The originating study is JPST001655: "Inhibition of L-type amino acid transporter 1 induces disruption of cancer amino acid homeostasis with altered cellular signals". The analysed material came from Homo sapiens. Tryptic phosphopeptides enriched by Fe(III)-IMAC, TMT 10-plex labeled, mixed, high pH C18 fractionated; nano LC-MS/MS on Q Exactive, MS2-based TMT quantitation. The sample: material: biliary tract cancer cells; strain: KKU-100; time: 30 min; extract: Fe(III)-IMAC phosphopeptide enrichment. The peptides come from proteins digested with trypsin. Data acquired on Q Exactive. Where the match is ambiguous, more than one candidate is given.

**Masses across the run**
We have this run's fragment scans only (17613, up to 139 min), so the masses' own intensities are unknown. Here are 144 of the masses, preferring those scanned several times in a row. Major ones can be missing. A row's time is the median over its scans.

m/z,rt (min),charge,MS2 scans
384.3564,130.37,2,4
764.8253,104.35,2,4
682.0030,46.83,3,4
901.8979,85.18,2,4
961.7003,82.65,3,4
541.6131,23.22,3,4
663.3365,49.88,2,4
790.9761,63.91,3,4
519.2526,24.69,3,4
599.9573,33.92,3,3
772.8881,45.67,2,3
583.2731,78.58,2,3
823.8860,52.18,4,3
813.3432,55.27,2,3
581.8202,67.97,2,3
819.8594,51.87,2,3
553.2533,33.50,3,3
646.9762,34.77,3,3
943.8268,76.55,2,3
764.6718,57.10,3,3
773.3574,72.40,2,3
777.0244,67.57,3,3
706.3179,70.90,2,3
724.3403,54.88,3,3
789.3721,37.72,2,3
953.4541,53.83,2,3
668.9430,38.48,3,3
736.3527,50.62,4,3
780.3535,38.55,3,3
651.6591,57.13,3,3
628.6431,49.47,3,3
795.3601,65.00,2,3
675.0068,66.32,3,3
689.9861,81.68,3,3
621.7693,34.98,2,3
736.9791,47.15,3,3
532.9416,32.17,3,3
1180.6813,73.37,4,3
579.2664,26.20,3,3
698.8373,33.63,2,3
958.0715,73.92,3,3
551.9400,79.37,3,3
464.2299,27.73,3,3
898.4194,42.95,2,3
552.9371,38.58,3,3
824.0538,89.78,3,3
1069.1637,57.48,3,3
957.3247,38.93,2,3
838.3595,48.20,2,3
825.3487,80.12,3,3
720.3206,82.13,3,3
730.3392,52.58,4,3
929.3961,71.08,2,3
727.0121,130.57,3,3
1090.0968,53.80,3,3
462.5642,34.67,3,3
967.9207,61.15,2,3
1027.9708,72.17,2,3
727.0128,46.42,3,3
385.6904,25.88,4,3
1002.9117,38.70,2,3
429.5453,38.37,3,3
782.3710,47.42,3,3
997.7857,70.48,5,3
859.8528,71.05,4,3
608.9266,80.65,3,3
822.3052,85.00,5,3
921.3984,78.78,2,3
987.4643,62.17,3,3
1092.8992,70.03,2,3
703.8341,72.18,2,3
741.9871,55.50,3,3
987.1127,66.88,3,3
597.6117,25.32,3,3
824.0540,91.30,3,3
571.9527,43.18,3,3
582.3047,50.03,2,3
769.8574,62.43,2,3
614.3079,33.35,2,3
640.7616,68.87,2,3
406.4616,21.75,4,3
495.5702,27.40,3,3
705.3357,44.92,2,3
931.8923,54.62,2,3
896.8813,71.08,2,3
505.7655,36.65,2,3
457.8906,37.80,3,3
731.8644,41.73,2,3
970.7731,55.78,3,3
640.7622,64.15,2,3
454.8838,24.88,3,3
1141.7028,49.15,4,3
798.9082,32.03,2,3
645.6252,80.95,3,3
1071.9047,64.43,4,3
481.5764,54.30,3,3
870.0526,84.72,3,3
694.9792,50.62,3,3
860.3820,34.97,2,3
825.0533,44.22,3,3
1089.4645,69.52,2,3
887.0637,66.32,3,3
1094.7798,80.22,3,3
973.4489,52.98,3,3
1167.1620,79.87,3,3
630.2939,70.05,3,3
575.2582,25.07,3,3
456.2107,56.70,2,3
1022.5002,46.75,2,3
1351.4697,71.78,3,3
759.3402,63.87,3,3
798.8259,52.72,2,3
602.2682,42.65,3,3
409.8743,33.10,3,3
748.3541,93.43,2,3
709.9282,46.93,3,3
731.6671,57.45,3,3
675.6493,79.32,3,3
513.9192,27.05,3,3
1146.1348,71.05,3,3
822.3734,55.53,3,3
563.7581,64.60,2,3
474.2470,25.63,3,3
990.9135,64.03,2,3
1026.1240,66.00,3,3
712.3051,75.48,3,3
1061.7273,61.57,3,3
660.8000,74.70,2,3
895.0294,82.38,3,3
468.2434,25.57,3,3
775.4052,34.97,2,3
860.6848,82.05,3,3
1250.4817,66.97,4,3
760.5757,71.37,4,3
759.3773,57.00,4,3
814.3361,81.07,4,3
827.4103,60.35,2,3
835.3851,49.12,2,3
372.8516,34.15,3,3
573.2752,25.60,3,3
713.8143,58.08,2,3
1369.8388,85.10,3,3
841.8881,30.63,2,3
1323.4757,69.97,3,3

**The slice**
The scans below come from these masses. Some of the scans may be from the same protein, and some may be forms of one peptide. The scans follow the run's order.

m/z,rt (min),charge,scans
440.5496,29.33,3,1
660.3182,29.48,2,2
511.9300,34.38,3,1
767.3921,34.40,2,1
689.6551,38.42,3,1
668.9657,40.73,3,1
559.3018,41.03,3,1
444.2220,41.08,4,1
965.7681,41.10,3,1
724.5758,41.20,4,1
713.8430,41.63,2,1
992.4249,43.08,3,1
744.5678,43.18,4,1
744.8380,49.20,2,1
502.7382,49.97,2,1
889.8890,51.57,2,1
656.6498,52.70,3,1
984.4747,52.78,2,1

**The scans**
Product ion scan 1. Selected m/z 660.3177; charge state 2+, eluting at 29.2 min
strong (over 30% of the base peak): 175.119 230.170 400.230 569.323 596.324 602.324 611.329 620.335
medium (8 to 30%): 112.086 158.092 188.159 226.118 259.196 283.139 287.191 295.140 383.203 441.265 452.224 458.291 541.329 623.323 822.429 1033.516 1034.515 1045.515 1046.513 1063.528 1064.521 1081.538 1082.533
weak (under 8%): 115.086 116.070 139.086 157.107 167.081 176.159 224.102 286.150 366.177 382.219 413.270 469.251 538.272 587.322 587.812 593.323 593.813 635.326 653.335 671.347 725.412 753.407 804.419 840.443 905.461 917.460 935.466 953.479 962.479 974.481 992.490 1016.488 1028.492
Match: [TMT6plex]-GPGQPSS[Phospho]PQR (high, 99%)
Protein: CD2 antigen cytoplasmic tail-binding protein 2 (CD2BP2, O95400)
Matched peaks:
112.086	imm R-NH3
157.107	y1-H2O
158.092	y1-NH3
175.119	y1
230.170	tag ion
259.196	a1
283.139	internal-PGQ
286.150	y2-NH3
287.191	b1
382.219	y3-H2O
383.203	y3-NH3
400.230	y3
413.270	a3
441.265	b3
469.251	y4-H3PO4
541.329	a4
569.323	b4
611.329	precursor-H3PO4²⁺
653.335	y6-H3PO4
725.412	a6
753.407	b6
822.429	b7-H3PO4
935.466	y9-H3PO4

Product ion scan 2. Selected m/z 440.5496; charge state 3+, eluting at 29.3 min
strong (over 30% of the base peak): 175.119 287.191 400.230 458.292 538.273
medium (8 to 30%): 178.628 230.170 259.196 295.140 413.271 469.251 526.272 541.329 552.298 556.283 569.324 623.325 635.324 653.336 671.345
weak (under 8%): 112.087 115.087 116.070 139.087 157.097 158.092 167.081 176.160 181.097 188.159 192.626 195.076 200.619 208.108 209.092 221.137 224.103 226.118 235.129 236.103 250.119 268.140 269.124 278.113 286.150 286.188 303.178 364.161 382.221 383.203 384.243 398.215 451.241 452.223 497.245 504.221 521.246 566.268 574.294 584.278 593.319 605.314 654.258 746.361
Same neutral mass as scan 1, at another charge and at about the same time. The peaks in common include scan 1's b1, b4, y1 and y3.
Match: [TMT6plex]-GPGQPSS[Phospho]PQR (high, 98%)
Protein: CD2 antigen cytoplasmic tail-binding protein 2 (CD2BP2, O95400)
Matched peaks:
112.087	imm R-NH3
158.092	y1-NH3
175.119	y1
200.619	y3²⁺
226.118	internal-QP
230.170	tag ion
235.129	y4-H3PO4²⁺
259.196	a1
286.150	y2-NH3
287.191	b1
303.178	y2
382.221	y3-H2O
383.203	y3-NH3
384.243	b2
400.230	y3
413.271	a3
469.251	y4-H3PO4
541.329	a4
552.298	b4-NH3
556.283	y5-H3PO4
569.324	b4
653.336	y6-H3PO4
654.258	y5

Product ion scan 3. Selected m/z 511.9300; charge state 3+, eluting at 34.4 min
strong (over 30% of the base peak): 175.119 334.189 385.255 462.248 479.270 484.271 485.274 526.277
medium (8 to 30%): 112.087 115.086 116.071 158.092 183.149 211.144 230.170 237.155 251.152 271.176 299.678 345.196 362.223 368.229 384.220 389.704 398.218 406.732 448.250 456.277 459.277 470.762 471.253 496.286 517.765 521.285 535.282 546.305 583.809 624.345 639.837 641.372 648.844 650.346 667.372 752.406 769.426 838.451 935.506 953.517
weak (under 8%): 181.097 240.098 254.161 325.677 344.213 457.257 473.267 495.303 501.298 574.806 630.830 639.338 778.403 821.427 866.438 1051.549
Match: [TMT6plex]-DRPS[Phospho]QQQPLR (high, 99%)
Protein: Casein kinase I isoform gamma-1 (CSNK1G1, Q9HCP0)
Matched peaks:
112.087	imm R-NH3
158.092	y1-NH3
175.119	y1
183.149	internal-PL-CO
211.144	internal-PL
230.170	tag ion
251.152	b2²⁺
254.161	internal-RP
271.176	y2-NH3
299.678	b3²⁺
334.189	b4-H3PO4²⁺
345.196	b1
368.229	y3-NH3
385.255	y3
398.218	b5-H3PO4²⁺
462.248	b6-H3PO4²⁺
479.270	precursor-H3PO4³⁺
484.271	b2-NH3
495.303	y4-H2O
496.286	y4-NH3
501.298	b2
526.277	b7-H3PO4²⁺
546.305	y9-H3PO4²⁺
574.806	b8-H3PO4²⁺
624.345	y5-NH3
641.372	y5
667.372	b4-H3PO4
752.406	y6-NH3
769.426	y6
838.451	y7-H3PO4
935.506	y8-H3PO4
1051.549	b7-H3PO4

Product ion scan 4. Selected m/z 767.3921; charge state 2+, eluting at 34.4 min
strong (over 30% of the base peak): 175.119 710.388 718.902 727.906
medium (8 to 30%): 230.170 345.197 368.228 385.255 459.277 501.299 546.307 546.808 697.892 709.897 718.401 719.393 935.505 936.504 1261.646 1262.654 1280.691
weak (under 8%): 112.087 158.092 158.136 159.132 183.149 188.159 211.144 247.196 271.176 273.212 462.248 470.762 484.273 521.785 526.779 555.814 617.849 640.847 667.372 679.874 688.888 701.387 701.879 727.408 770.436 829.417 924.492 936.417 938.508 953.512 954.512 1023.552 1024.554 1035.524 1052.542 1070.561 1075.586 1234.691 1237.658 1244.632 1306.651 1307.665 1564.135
The same neutral mass as scan 3, in a different charge state and at about the same time. Recurring here: that scan's b1, b2, y1 and y3.
Match: [TMT6plex]-DRPS[Phospho]QQQPLR (high, 99%)
Protein: Casein kinase I isoform gamma-1 (CSNK1G1, Q9HCP0)
Matched peaks:
112.087	imm R-NH3
158.092	y1-NH3
175.119	y1
230.170	tag ion
271.176	y2-NH3
345.197	b1
368.228	y3-NH3
385.255	y3
462.248	b6-H3PO4²⁺
484.273	b2-NH3
501.299	b2
546.307	y9-H3PO4²⁺
546.808	y9-H3PO4²⁺ isotope
667.372	b4-H3PO4
718.401	precursor-H3PO4²⁺
935.505	y8-H3PO4

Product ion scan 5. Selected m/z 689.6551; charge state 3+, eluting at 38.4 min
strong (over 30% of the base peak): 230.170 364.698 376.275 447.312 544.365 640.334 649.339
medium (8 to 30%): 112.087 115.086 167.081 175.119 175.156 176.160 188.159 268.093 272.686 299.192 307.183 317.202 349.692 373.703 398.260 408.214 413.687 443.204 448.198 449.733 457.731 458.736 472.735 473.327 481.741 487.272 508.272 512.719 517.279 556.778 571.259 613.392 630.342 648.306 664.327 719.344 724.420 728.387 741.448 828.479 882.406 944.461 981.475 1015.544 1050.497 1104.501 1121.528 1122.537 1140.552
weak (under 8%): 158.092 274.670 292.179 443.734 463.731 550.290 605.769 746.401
Match: [TMT6plex]-GRST[Phospho]DSEVSQS[Phospho]PAK[TMT6plex] (low, 45%); alternatively [TMT6plex]-GRS[Phospho]TDSEVSQS[Phospho]PAK[TMT6plex] (very low, 25%); alternatively [TMT6plex]-GRSTDS[Phospho]EVSQS[Phospho]PAK[TMT6plex] (very low, 10%); alternatively [TMT6plex]-GRST[Phospho]DSEVS[Phospho]QSPAK[TMT6plex] (very low, 10%)
Protein: CCR4-NOT transcription complex subunit 3 (CNOT3, O75175)
Matched peaks for the leading candidate:
112.087	imm R-NH3
230.170	tag ion
272.686	y3²⁺
307.183	b4-H3PO4²⁺
364.698	b5-H3PO4²⁺
376.275	y1
408.214	b6-H3PO4²⁺
413.687	b5²⁺
447.312	y2
448.198	b6-H2O²⁺
463.731	y6²⁺
472.735	b7-H3PO4²⁺
512.719	b7-H2O²⁺
544.365	y3
571.259	b8²⁺
605.769	b9-H2O²⁺
613.392	y4-H3PO4
728.387	b5-H3PO4
741.448	y5-H3PO4
828.479	y6-H3PO4
944.461	b7-H3PO4

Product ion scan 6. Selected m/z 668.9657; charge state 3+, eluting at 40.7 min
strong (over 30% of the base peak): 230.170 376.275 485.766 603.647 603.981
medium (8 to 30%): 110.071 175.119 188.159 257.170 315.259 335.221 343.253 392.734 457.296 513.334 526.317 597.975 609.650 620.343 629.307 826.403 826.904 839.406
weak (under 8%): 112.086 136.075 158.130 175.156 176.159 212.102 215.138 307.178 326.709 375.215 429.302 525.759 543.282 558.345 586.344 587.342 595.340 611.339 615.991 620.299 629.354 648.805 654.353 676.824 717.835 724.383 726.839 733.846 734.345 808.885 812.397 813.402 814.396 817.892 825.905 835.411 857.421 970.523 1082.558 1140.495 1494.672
Match: [TMT6plex]-LNS[Phospho]S[Phospho]EN[Deamidated]GEDRHK[TMT6plex] (fairly high, 90%)
Protein: Arginine/serine-rich coiled-coil protein 2 (RSRC2, Q7L4I2)
Matched peaks:
110.071	imm H
112.086	imm R-NH3
230.170	tag ion
257.170	y2²⁺
315.259	a1
326.709	y3-NH3²⁺
335.221	y3²⁺
343.253	b1
376.275	y1
392.734	y4²⁺
429.302	a2
457.296	b2
485.766	y6²⁺
513.334	y2
526.317	b3-H3PO4
543.282	y7²⁺
970.523	y6

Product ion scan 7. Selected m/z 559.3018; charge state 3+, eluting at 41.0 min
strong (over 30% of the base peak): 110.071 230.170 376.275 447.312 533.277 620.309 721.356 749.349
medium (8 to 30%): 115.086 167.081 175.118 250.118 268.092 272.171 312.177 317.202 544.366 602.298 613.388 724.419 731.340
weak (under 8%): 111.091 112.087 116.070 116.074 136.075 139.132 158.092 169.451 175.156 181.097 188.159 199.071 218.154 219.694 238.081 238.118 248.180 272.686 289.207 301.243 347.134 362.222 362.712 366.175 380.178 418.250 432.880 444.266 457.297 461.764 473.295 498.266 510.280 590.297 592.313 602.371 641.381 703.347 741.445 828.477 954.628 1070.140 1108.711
Match: [TMT6plex]-STDSEVSQS[Dehydrated]PAK[TMT6plex] (fairly high, 90%)
Protein: CCR4-NOT transcription complex subunit 3 (CNOT3, O75175)
Matched peaks:
167.081	internal-S[Dehydrated]P
230.170	tag ion
238.118	internal-S[Dehydrated]PA
272.686	y3²⁺
289.207	a1
317.202	b1
362.222	y5-H2O²⁺
362.712	y5-NH3²⁺
366.175	internal-QS[Dehydrated]PA
376.275	y1
418.250	b2
447.312	y2
533.277	b3
544.366	y3
592.313	a4
602.298	b4-H2O
613.388	y4
620.309	b4
721.356	a5
724.419	y5-NH3
731.340	b5-H2O
741.445	y5
749.349	b5
828.477	y6

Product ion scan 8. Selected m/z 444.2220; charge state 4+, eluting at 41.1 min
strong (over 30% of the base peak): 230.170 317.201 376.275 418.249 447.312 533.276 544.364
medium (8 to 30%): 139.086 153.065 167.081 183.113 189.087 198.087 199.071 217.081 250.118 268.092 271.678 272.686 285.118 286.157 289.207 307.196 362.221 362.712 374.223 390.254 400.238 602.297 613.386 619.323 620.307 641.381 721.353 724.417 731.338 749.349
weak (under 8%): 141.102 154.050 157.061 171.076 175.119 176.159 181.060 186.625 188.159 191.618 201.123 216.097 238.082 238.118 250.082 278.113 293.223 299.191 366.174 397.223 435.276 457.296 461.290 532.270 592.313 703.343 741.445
Relative to scan 7, this peptide measures about 97.98 Da heavier. Recurring here: scan 7's b2, b3, b4, b5, y1, y2, y3 and y3²⁺.
Match: [TMT6plex]-STDSEVSQS[Phospho]PAK[TMT6plex] (fairly high, 90%); alternatively [TMT6plex]-STDSEVS[Phospho]QSPAK[TMT6plex] (very low, 5%)
Protein: CCR4-NOT transcription complex subunit 3 (CNOT3, O75175)
Matched peaks for the leading candidate:
189.087	internal-TD-CO
198.087	internal-SQ-H2O
199.071	internal-TD-H2O
216.097	internal-SQ
217.081	internal-TD
230.170	tag ion
272.686	y3²⁺
289.207	a1
307.196	y4-H3PO4²⁺
317.201	b1
376.275	y1
390.254	a2
400.238	b2-H2O
418.249	b2
447.312	y2
533.276	b3
544.364	y3
592.313	a4
602.297	b4-H2O
613.386	y4-H3PO4
620.307	b4
721.353	a5
731.338	b5-H2O
741.445	y5-H3PO4
749.349	b5

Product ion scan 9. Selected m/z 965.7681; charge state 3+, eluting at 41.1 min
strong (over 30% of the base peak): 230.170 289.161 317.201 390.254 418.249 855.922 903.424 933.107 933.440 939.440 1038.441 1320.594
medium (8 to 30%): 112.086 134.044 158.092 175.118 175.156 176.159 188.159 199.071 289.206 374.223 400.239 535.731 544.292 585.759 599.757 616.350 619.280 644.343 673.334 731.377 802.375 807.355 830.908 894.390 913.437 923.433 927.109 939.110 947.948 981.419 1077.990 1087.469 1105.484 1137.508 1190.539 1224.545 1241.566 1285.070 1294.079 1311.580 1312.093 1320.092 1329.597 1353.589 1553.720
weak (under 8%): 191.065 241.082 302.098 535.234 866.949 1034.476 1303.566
Match: [TMT6plex]-STPESGDS[Phospho]DK[TMT6plex]ESVGSSSTSNEGGR (high, 99%)
Protein: OTU domain-containing protein 7B (OTUD7B, Q6GQQ9)
Matched peaks:
112.086	imm R-NH3
158.092	y1-NH3
175.118	y1
230.170	tag ion
289.161	y3
289.206	a1
317.201	b1
390.254	a2
400.239	b2-H2O
418.249	b2
616.350	a4
619.280	y6
644.343	b4
731.377	b5
807.355	y8
830.908	b12-H3PO4²⁺
855.922	y15²⁺
894.390	y9
903.424	b7
913.437	y16²⁺
933.107	precursor-H3PO4³⁺
933.440	precursor-H3PO4³⁺ isotope
947.948	y17-H3PO4²⁺
981.419	y10
1038.441	y11
1087.469	b9-H3PO4
1137.508	y12
1224.545	y13
1312.093	b23-H3PO4²⁺
1353.589	y14

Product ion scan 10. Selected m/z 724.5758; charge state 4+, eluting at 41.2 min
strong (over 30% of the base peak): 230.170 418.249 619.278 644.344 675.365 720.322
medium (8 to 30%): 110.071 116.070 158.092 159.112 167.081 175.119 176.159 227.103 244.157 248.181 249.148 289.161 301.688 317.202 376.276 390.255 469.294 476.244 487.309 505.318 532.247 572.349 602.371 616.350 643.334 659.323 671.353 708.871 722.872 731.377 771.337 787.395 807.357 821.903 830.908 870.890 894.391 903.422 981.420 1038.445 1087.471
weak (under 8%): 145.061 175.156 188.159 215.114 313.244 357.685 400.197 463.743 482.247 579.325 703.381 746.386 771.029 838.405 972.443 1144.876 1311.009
Same neutral mass as scan 9, at another charge and at about the same time. The peaks in common include that scan's b7, y1, y3, y6, y8, y9, y10 and y11.
Match: [TMT6plex]-STPESGDS[Phospho]DK[TMT6plex]ESVGSSSTSNEGGR (fairly high, 95%)
Protein: OTU domain-containing protein 7B (OTUD7B, Q6GQQ9)
Matched peaks:
145.061	internal-SG
158.092	y1-NH3
175.119	y1
215.114	y2-NH3
227.103	internal-PE
230.170	tag ion
289.161	y3
317.202	b1
390.255	a2
400.197	y4-H2O
418.249	b2
487.309	a3
532.247	y5
616.350	a4
619.278	y6
644.344	b4
703.381	a5
720.322	y7
722.872	b10-H3PO4²⁺
731.377	b5
787.395	b11-H3PO4²⁺
807.357	y8
830.908	b12-H3PO4²⁺
870.890	b12-H2O²⁺
894.391	y9
903.422	b7
972.443	b8-H3PO4
981.420	y10
1038.445	y11
1087.471	b9-H3PO4

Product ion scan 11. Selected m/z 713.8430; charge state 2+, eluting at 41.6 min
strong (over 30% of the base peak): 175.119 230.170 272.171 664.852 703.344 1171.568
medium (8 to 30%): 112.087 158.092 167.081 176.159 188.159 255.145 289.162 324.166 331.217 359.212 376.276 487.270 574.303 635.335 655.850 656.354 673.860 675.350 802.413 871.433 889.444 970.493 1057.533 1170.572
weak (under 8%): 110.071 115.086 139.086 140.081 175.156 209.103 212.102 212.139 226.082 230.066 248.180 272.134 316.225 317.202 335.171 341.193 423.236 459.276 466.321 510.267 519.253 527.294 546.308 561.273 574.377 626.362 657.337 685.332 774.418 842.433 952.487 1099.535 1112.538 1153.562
Match: [TMT6plex]-EQSEVSVS[Phospho]PR (high, 99%)
Protein: Arginine/serine-rich coiled-coil protein 2 (RSRC2, Q7L4I2)
Matched peaks:
112.087	imm R-NH3
158.092	y1-NH3
175.119	y1
230.170	tag ion
255.145	y2-NH3
272.171	y2
331.217	a1
341.193	y3-H3PO4
359.212	b1
459.276	a2
487.270	b2
527.294	y5-H3PO4
546.308	a3
574.303	b3
626.362	y6-H3PO4
664.852	precursor-H3PO4²⁺
675.350	a4
685.332	b4-H2O
703.344	b4
774.418	a5
802.413	b5
842.433	y8-H3PO4
871.433	b6-H2O
889.444	b6
970.493	b7-H2O
1057.533	b8-H3PO4

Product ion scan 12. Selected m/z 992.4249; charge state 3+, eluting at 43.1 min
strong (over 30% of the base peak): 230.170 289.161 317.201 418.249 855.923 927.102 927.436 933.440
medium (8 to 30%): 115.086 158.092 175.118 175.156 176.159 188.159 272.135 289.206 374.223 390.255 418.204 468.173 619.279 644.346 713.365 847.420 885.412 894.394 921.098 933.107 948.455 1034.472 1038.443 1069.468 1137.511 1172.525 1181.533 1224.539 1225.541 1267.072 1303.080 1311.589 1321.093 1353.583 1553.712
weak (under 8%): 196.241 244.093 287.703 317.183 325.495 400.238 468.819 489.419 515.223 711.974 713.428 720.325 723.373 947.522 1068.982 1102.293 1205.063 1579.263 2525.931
Against scan 9, the neutral mass is about 79.97 Da heavier. The peaks in common include scan 9's y3, y6, y9, y11, y12, y13, y14 and y15²⁺.
Match: [TMT6plex]-STPES[Phospho]GDS[Phospho]DK[TMT6plex]ESVGSSSTSNEGGR (high, 99%)
Protein: OTU domain-containing protein 7B (OTUD7B, Q6GQQ9)
Matched peaks:
158.092	y1-NH3
175.118	y1
230.170	tag ion
244.093	internal-EGG
272.135	y3-NH3
289.161	y3
289.206	a1
317.201	b1
390.255	a2
400.238	b2-H2O
418.204	y4
418.249	b2
515.223	y5-NH3
619.279	y6
644.346	b4
713.365	b5-H3PO4
720.325	y7
855.923	y15²⁺
885.412	b7-H3PO4
894.394	y9
1038.443	y11
1137.511	y12
1224.539	y13
1225.541	y13 isotope
1353.583	y14

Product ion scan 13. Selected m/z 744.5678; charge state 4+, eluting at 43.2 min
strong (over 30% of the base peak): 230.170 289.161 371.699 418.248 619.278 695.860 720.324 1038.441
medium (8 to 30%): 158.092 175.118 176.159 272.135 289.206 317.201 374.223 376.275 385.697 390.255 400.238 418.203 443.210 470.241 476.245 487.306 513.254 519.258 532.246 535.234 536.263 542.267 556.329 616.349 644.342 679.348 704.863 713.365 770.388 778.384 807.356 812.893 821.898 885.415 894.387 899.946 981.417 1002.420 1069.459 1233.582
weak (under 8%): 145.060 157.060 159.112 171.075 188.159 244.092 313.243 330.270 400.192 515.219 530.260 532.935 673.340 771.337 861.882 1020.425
Same neutral mass as scan 12, in a different charge state and at about the same time. A modification may sit on another residue here, which would move the fragments between the two sites. Shared peaks include that scan's b4, y1, y3, y4, y6, y7, y9 and y11.
Match: [TMT6plex]-STPES[Phospho]GDSDK[TMT6plex]ES[Phospho]VGSSSTSNEGGR (low, 60%); alternatively [TMT6plex]-STPES[Phospho]GDS[Phospho]DK[TMT6plex]ESVGSSSTSNEGGR (low, 40%)
Protein: OTU domain-containing protein 7B (OTUD7B, Q6GQQ9)
Matched peaks for the leading candidate:
145.060	internal-GS
158.092	y1-NH3
175.118	y1
230.170	tag ion
244.092	internal-NE
272.135	y3-NH3
289.161	y3
289.206	a1
317.201	b1
390.255	a2
400.192	y4-H2O
400.238	b2-H2O
418.203	y4
418.248	b2
487.306	a3
515.219	y5-NH3
532.246	y5
616.349	a4
619.278	y6
644.342	b4
713.365	b5-H3PO4
720.324	y7
770.388	b6-H3PO4
807.356	y8
885.415	b7-H3PO4
894.387	y9
981.417	y10
1020.425	y11-H2O
1038.441	y11

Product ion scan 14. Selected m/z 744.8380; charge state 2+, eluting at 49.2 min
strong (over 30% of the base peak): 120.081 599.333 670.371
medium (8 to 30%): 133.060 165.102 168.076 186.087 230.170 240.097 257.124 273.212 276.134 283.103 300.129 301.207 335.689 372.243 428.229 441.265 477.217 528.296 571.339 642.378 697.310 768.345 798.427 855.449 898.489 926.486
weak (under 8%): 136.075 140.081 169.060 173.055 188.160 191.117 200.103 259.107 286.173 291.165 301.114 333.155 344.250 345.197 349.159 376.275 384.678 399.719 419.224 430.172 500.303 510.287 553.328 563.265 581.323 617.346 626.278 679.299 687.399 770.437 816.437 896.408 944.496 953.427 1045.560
Match: [TMT6plex]-AAS[Phospho]SAAQGAFQGN (high, 98%)
Protein: Secretory carrier-associated membrane protein 2 (SCAMP2, O15127)
Matched peaks:
120.081	imm F
133.060	y1
173.055	y2-NH3
186.087	internal-QG
200.103	internal-AQ
230.170	tag ion
257.124	internal-AQG
273.212	a1
276.134	internal-FQ
300.129	y3-H2O
301.114	y3-NH3
301.207	b1
333.155	internal-FQG
344.250	a2
372.243	b2
441.265	b3-H3PO4
528.296	b4-H3PO4
599.333	b5-H3PO4
626.278	b4
670.371	b6-H3PO4
679.299	b5-H2O
697.310	b5
768.345	b6
798.427	b7-H3PO4
855.449	b8-H3PO4
896.408	b7
926.486	b9-H3PO4
953.427	b8

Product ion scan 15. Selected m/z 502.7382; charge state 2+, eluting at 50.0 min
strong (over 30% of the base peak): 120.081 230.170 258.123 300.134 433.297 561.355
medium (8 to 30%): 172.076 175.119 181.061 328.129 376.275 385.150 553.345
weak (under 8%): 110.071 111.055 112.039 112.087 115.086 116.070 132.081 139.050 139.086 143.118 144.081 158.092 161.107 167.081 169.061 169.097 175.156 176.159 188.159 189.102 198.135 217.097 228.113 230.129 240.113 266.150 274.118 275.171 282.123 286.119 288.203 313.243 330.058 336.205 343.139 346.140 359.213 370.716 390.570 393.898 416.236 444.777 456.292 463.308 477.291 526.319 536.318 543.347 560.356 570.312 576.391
Match: [Acetyl]-S[Phospho]SFGAGK[TMT6plex] (low, 50%); alternatively [Acetyl]-SS[Phospho]FGAGK[TMT6plex] (low, 40%)
Protein: Echinoderm microtubule-associated protein-like 2 (EML2, O95834)
Matched peaks for the leading candidate:
120.081	imm F
230.170	tag ion
346.140	b3-H3PO4
376.275	y1
433.297	y2
543.347	y4-H2O
561.355	y4

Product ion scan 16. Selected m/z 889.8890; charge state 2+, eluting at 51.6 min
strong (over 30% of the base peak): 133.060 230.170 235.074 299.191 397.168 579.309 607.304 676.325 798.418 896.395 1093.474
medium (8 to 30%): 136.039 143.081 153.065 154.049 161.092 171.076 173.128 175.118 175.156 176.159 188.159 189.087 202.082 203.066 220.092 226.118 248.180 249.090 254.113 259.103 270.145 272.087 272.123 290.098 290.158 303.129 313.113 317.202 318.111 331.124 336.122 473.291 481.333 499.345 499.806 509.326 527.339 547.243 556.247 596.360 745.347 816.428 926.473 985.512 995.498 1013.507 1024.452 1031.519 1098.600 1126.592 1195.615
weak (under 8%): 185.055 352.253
Match: [TMT6plex]-S[Phospho]PISSDQSLSM[Oxidation]TSN (high, 98%)
Protein: Mediator of RNA polymerase II transcription subunit 1 (MED1, Q15648)
Matched peaks:
133.060	y1
161.092	internal-TS-CO
171.076	internal-TS-H2O
189.087	internal-TS
202.082	y2-H2O
203.066	y2-NH3
220.092	y2
230.170	tag ion
235.074	internal-SM[Oxidation]
249.090	internal-M[Oxidation]T
272.087	internal-SSD-H2O
290.098	internal-SSD
303.129	y3-H2O
313.113	internal-SDQ-H2O
318.111	internal-SM[Oxidation]T-H2O
331.124	internal-SDQ
336.122	internal-SM[Oxidation]T
397.168	b1
509.326	b3-H3PO4
579.309	a3
596.360	b4-H3PO4
607.304	b3
676.325	b4-H2O
798.418	b6-H3PO4
896.395	b6
926.473	b7-H3PO4
1013.507	b8-H3PO4
1024.452	b7
1093.474	b8-H2O
1126.592	b9-H3PO4

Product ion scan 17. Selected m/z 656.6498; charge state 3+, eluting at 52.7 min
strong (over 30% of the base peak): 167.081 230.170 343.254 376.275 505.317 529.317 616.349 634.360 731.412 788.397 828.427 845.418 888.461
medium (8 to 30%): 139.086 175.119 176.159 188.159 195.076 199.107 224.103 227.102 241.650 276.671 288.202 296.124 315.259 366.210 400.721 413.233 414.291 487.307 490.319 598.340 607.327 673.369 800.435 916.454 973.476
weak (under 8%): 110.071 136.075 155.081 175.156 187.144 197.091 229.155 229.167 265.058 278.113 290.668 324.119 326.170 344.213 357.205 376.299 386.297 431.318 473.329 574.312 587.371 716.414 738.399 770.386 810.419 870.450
Match: [TMT6plex]-LADSGDGAGPS[Phospho]PEEK[TMT6plex] (high, 99%)
Protein: G-patch domain and KOW motifs-containing protein (GPKOW, Q92917)
Matched peaks:
155.081	internal-GP
199.107	internal-PE-CO
227.102	internal-PE
230.170	tag ion
265.058	internal-PS[Phospho]
315.259	a1
343.254	b1
357.205	y4-H2O²⁺
366.210	y4²⁺
376.275	y1
386.297	a2
400.721	y5-H3PO4²⁺
414.291	b2
487.307	y2-H2O
505.317	y2
529.317	b3
598.340	b4-H2O
616.349	b4
634.360	y3
673.369	b5
731.412	y4
770.386	b6-H2O
788.397	b6
800.435	y5-H3PO4
845.418	b7
888.461	a8
916.454	b8
973.476	b9

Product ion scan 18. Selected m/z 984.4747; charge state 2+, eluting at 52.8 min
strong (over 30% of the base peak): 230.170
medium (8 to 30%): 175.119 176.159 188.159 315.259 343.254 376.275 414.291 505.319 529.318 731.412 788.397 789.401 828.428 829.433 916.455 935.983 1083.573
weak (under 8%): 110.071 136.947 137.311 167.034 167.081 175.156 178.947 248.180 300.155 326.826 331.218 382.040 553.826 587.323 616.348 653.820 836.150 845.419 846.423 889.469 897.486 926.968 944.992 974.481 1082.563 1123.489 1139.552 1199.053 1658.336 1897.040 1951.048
The same neutral mass as scan 17, in a different charge state and at about the same time. The peaks in common include that scan's b3, b4, b6, b7, b8, y1, y2 and y4.
Match: [TMT6plex]-LADSGDGAGPS[Phospho]PEEK[TMT6plex] (high, 99%)
Protein: G-patch domain and KOW motifs-containing protein (GPKOW, Q92917)
Matched peaks:
230.170	tag ion
315.259	a1
343.254	b1
376.275	y1
414.291	b2
505.319	y2
529.318	b3
616.348	b4
731.412	y4
788.397	b6
845.419	b7
897.486	y6-H3PO4
916.455	b8
1082.563	y9-H3PO4
1083.573	y9-H3PO4 isotope
1139.552	b11-H3PO4

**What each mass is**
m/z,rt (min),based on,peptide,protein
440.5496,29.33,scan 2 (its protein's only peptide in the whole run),[TMT6plex]-GPGQPSS[Phospho]PQR,CD2BP2 (rests on one peptide)
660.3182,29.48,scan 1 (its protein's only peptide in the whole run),[TMT6plex]-GPGQPSS[Phospho]PQR,CD2BP2 (rests on one peptide)
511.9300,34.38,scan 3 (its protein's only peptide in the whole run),[TMT6plex]-DRPS[Phospho]QQQPLR,CSNK1G1 (rests on one peptide)
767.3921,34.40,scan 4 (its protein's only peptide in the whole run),[TMT6plex]-DRPS[Phospho]QQQPLR,CSNK1G1 (rests on one peptide)
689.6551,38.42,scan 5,[TMT6plex]-GRST[Phospho]DSEVSQS[Phospho]PAK[TMT6plex] (site uncertain),CNOT3
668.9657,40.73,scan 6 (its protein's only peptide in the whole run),[TMT6plex]-LNS[Phospho]S[Phospho]EN[Deamidated]GEDRHK[TMT6plex],RSRC2 (rests on one peptide)
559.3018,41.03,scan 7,[TMT6plex]-STDSEVSQS[Dehydrated]PAK[TMT6plex],CNOT3
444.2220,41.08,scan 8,[TMT6plex]-STDSEVSQS[Phospho]PAK[TMT6plex] (site uncertain),CNOT3
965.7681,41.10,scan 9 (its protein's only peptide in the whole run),[TMT6plex]-STPESGDS[Phospho]DK[TMT6plex]ESVGSSSTSNEGGR,OTUD7B (rests on one peptide)
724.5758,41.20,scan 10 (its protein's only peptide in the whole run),[TMT6plex]-STPESGDS[Phospho]DK[TMT6plex]ESVGSSSTSNEGGR,OTUD7B (rests on one peptide)
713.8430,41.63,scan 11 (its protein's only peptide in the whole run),[TMT6plex]-EQSEVSVS[Phospho]PR,RSRC2 (rests on one peptide)
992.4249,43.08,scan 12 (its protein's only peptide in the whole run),[TMT6plex]-STPES[Phospho]GDS[Phospho]DK[TMT6plex]ESVGSSSTSNEGGR,OTUD7B (rests on one peptide)
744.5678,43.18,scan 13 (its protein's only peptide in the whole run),[TMT6plex]-STPES[Phospho]GDSDK[TMT6plex]ES[Phospho]VGSSSTSNEGGR (site uncertain),OTUD7B (rests on one peptide)
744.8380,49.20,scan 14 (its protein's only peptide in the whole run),[TMT6plex]-AAS[Phospho]SAAQGAFQGN,SCAMP2 (rests on one peptide)
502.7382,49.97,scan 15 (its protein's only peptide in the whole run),[Acetyl]-S[Phospho]SFGAGK[TMT6plex] (site uncertain),EML2 (rests on one peptide)
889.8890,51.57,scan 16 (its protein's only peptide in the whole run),[TMT6plex]-S[Phospho]PISSDQSLSM[Oxidation]TSN,MED1 (rests on one peptide)
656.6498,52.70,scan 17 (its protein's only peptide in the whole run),[TMT6plex]-LADSGDGAGPS[Phospho]PEEK[TMT6plex],GPKOW (rests on one peptide)
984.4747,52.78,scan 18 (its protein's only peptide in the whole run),[TMT6plex]-LADSGDGAGPS[Phospho]PEEK[TMT6plex],GPKOW (rests on one peptide)

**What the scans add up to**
- Scans 5, 7 and 8: 2 peptides of CCR4-NOT transcription complex subunit 3 (CNOT3, O75175). These scans cover residues 289-302 of its 753 residues.
- Scans 6 and 11: 2 peptides of Arginine/serine-rich coiled-coil protein 2 (RSRC2, Q7L4I2). These scans cover residues 25-34 and 102-113 of its 434 residues.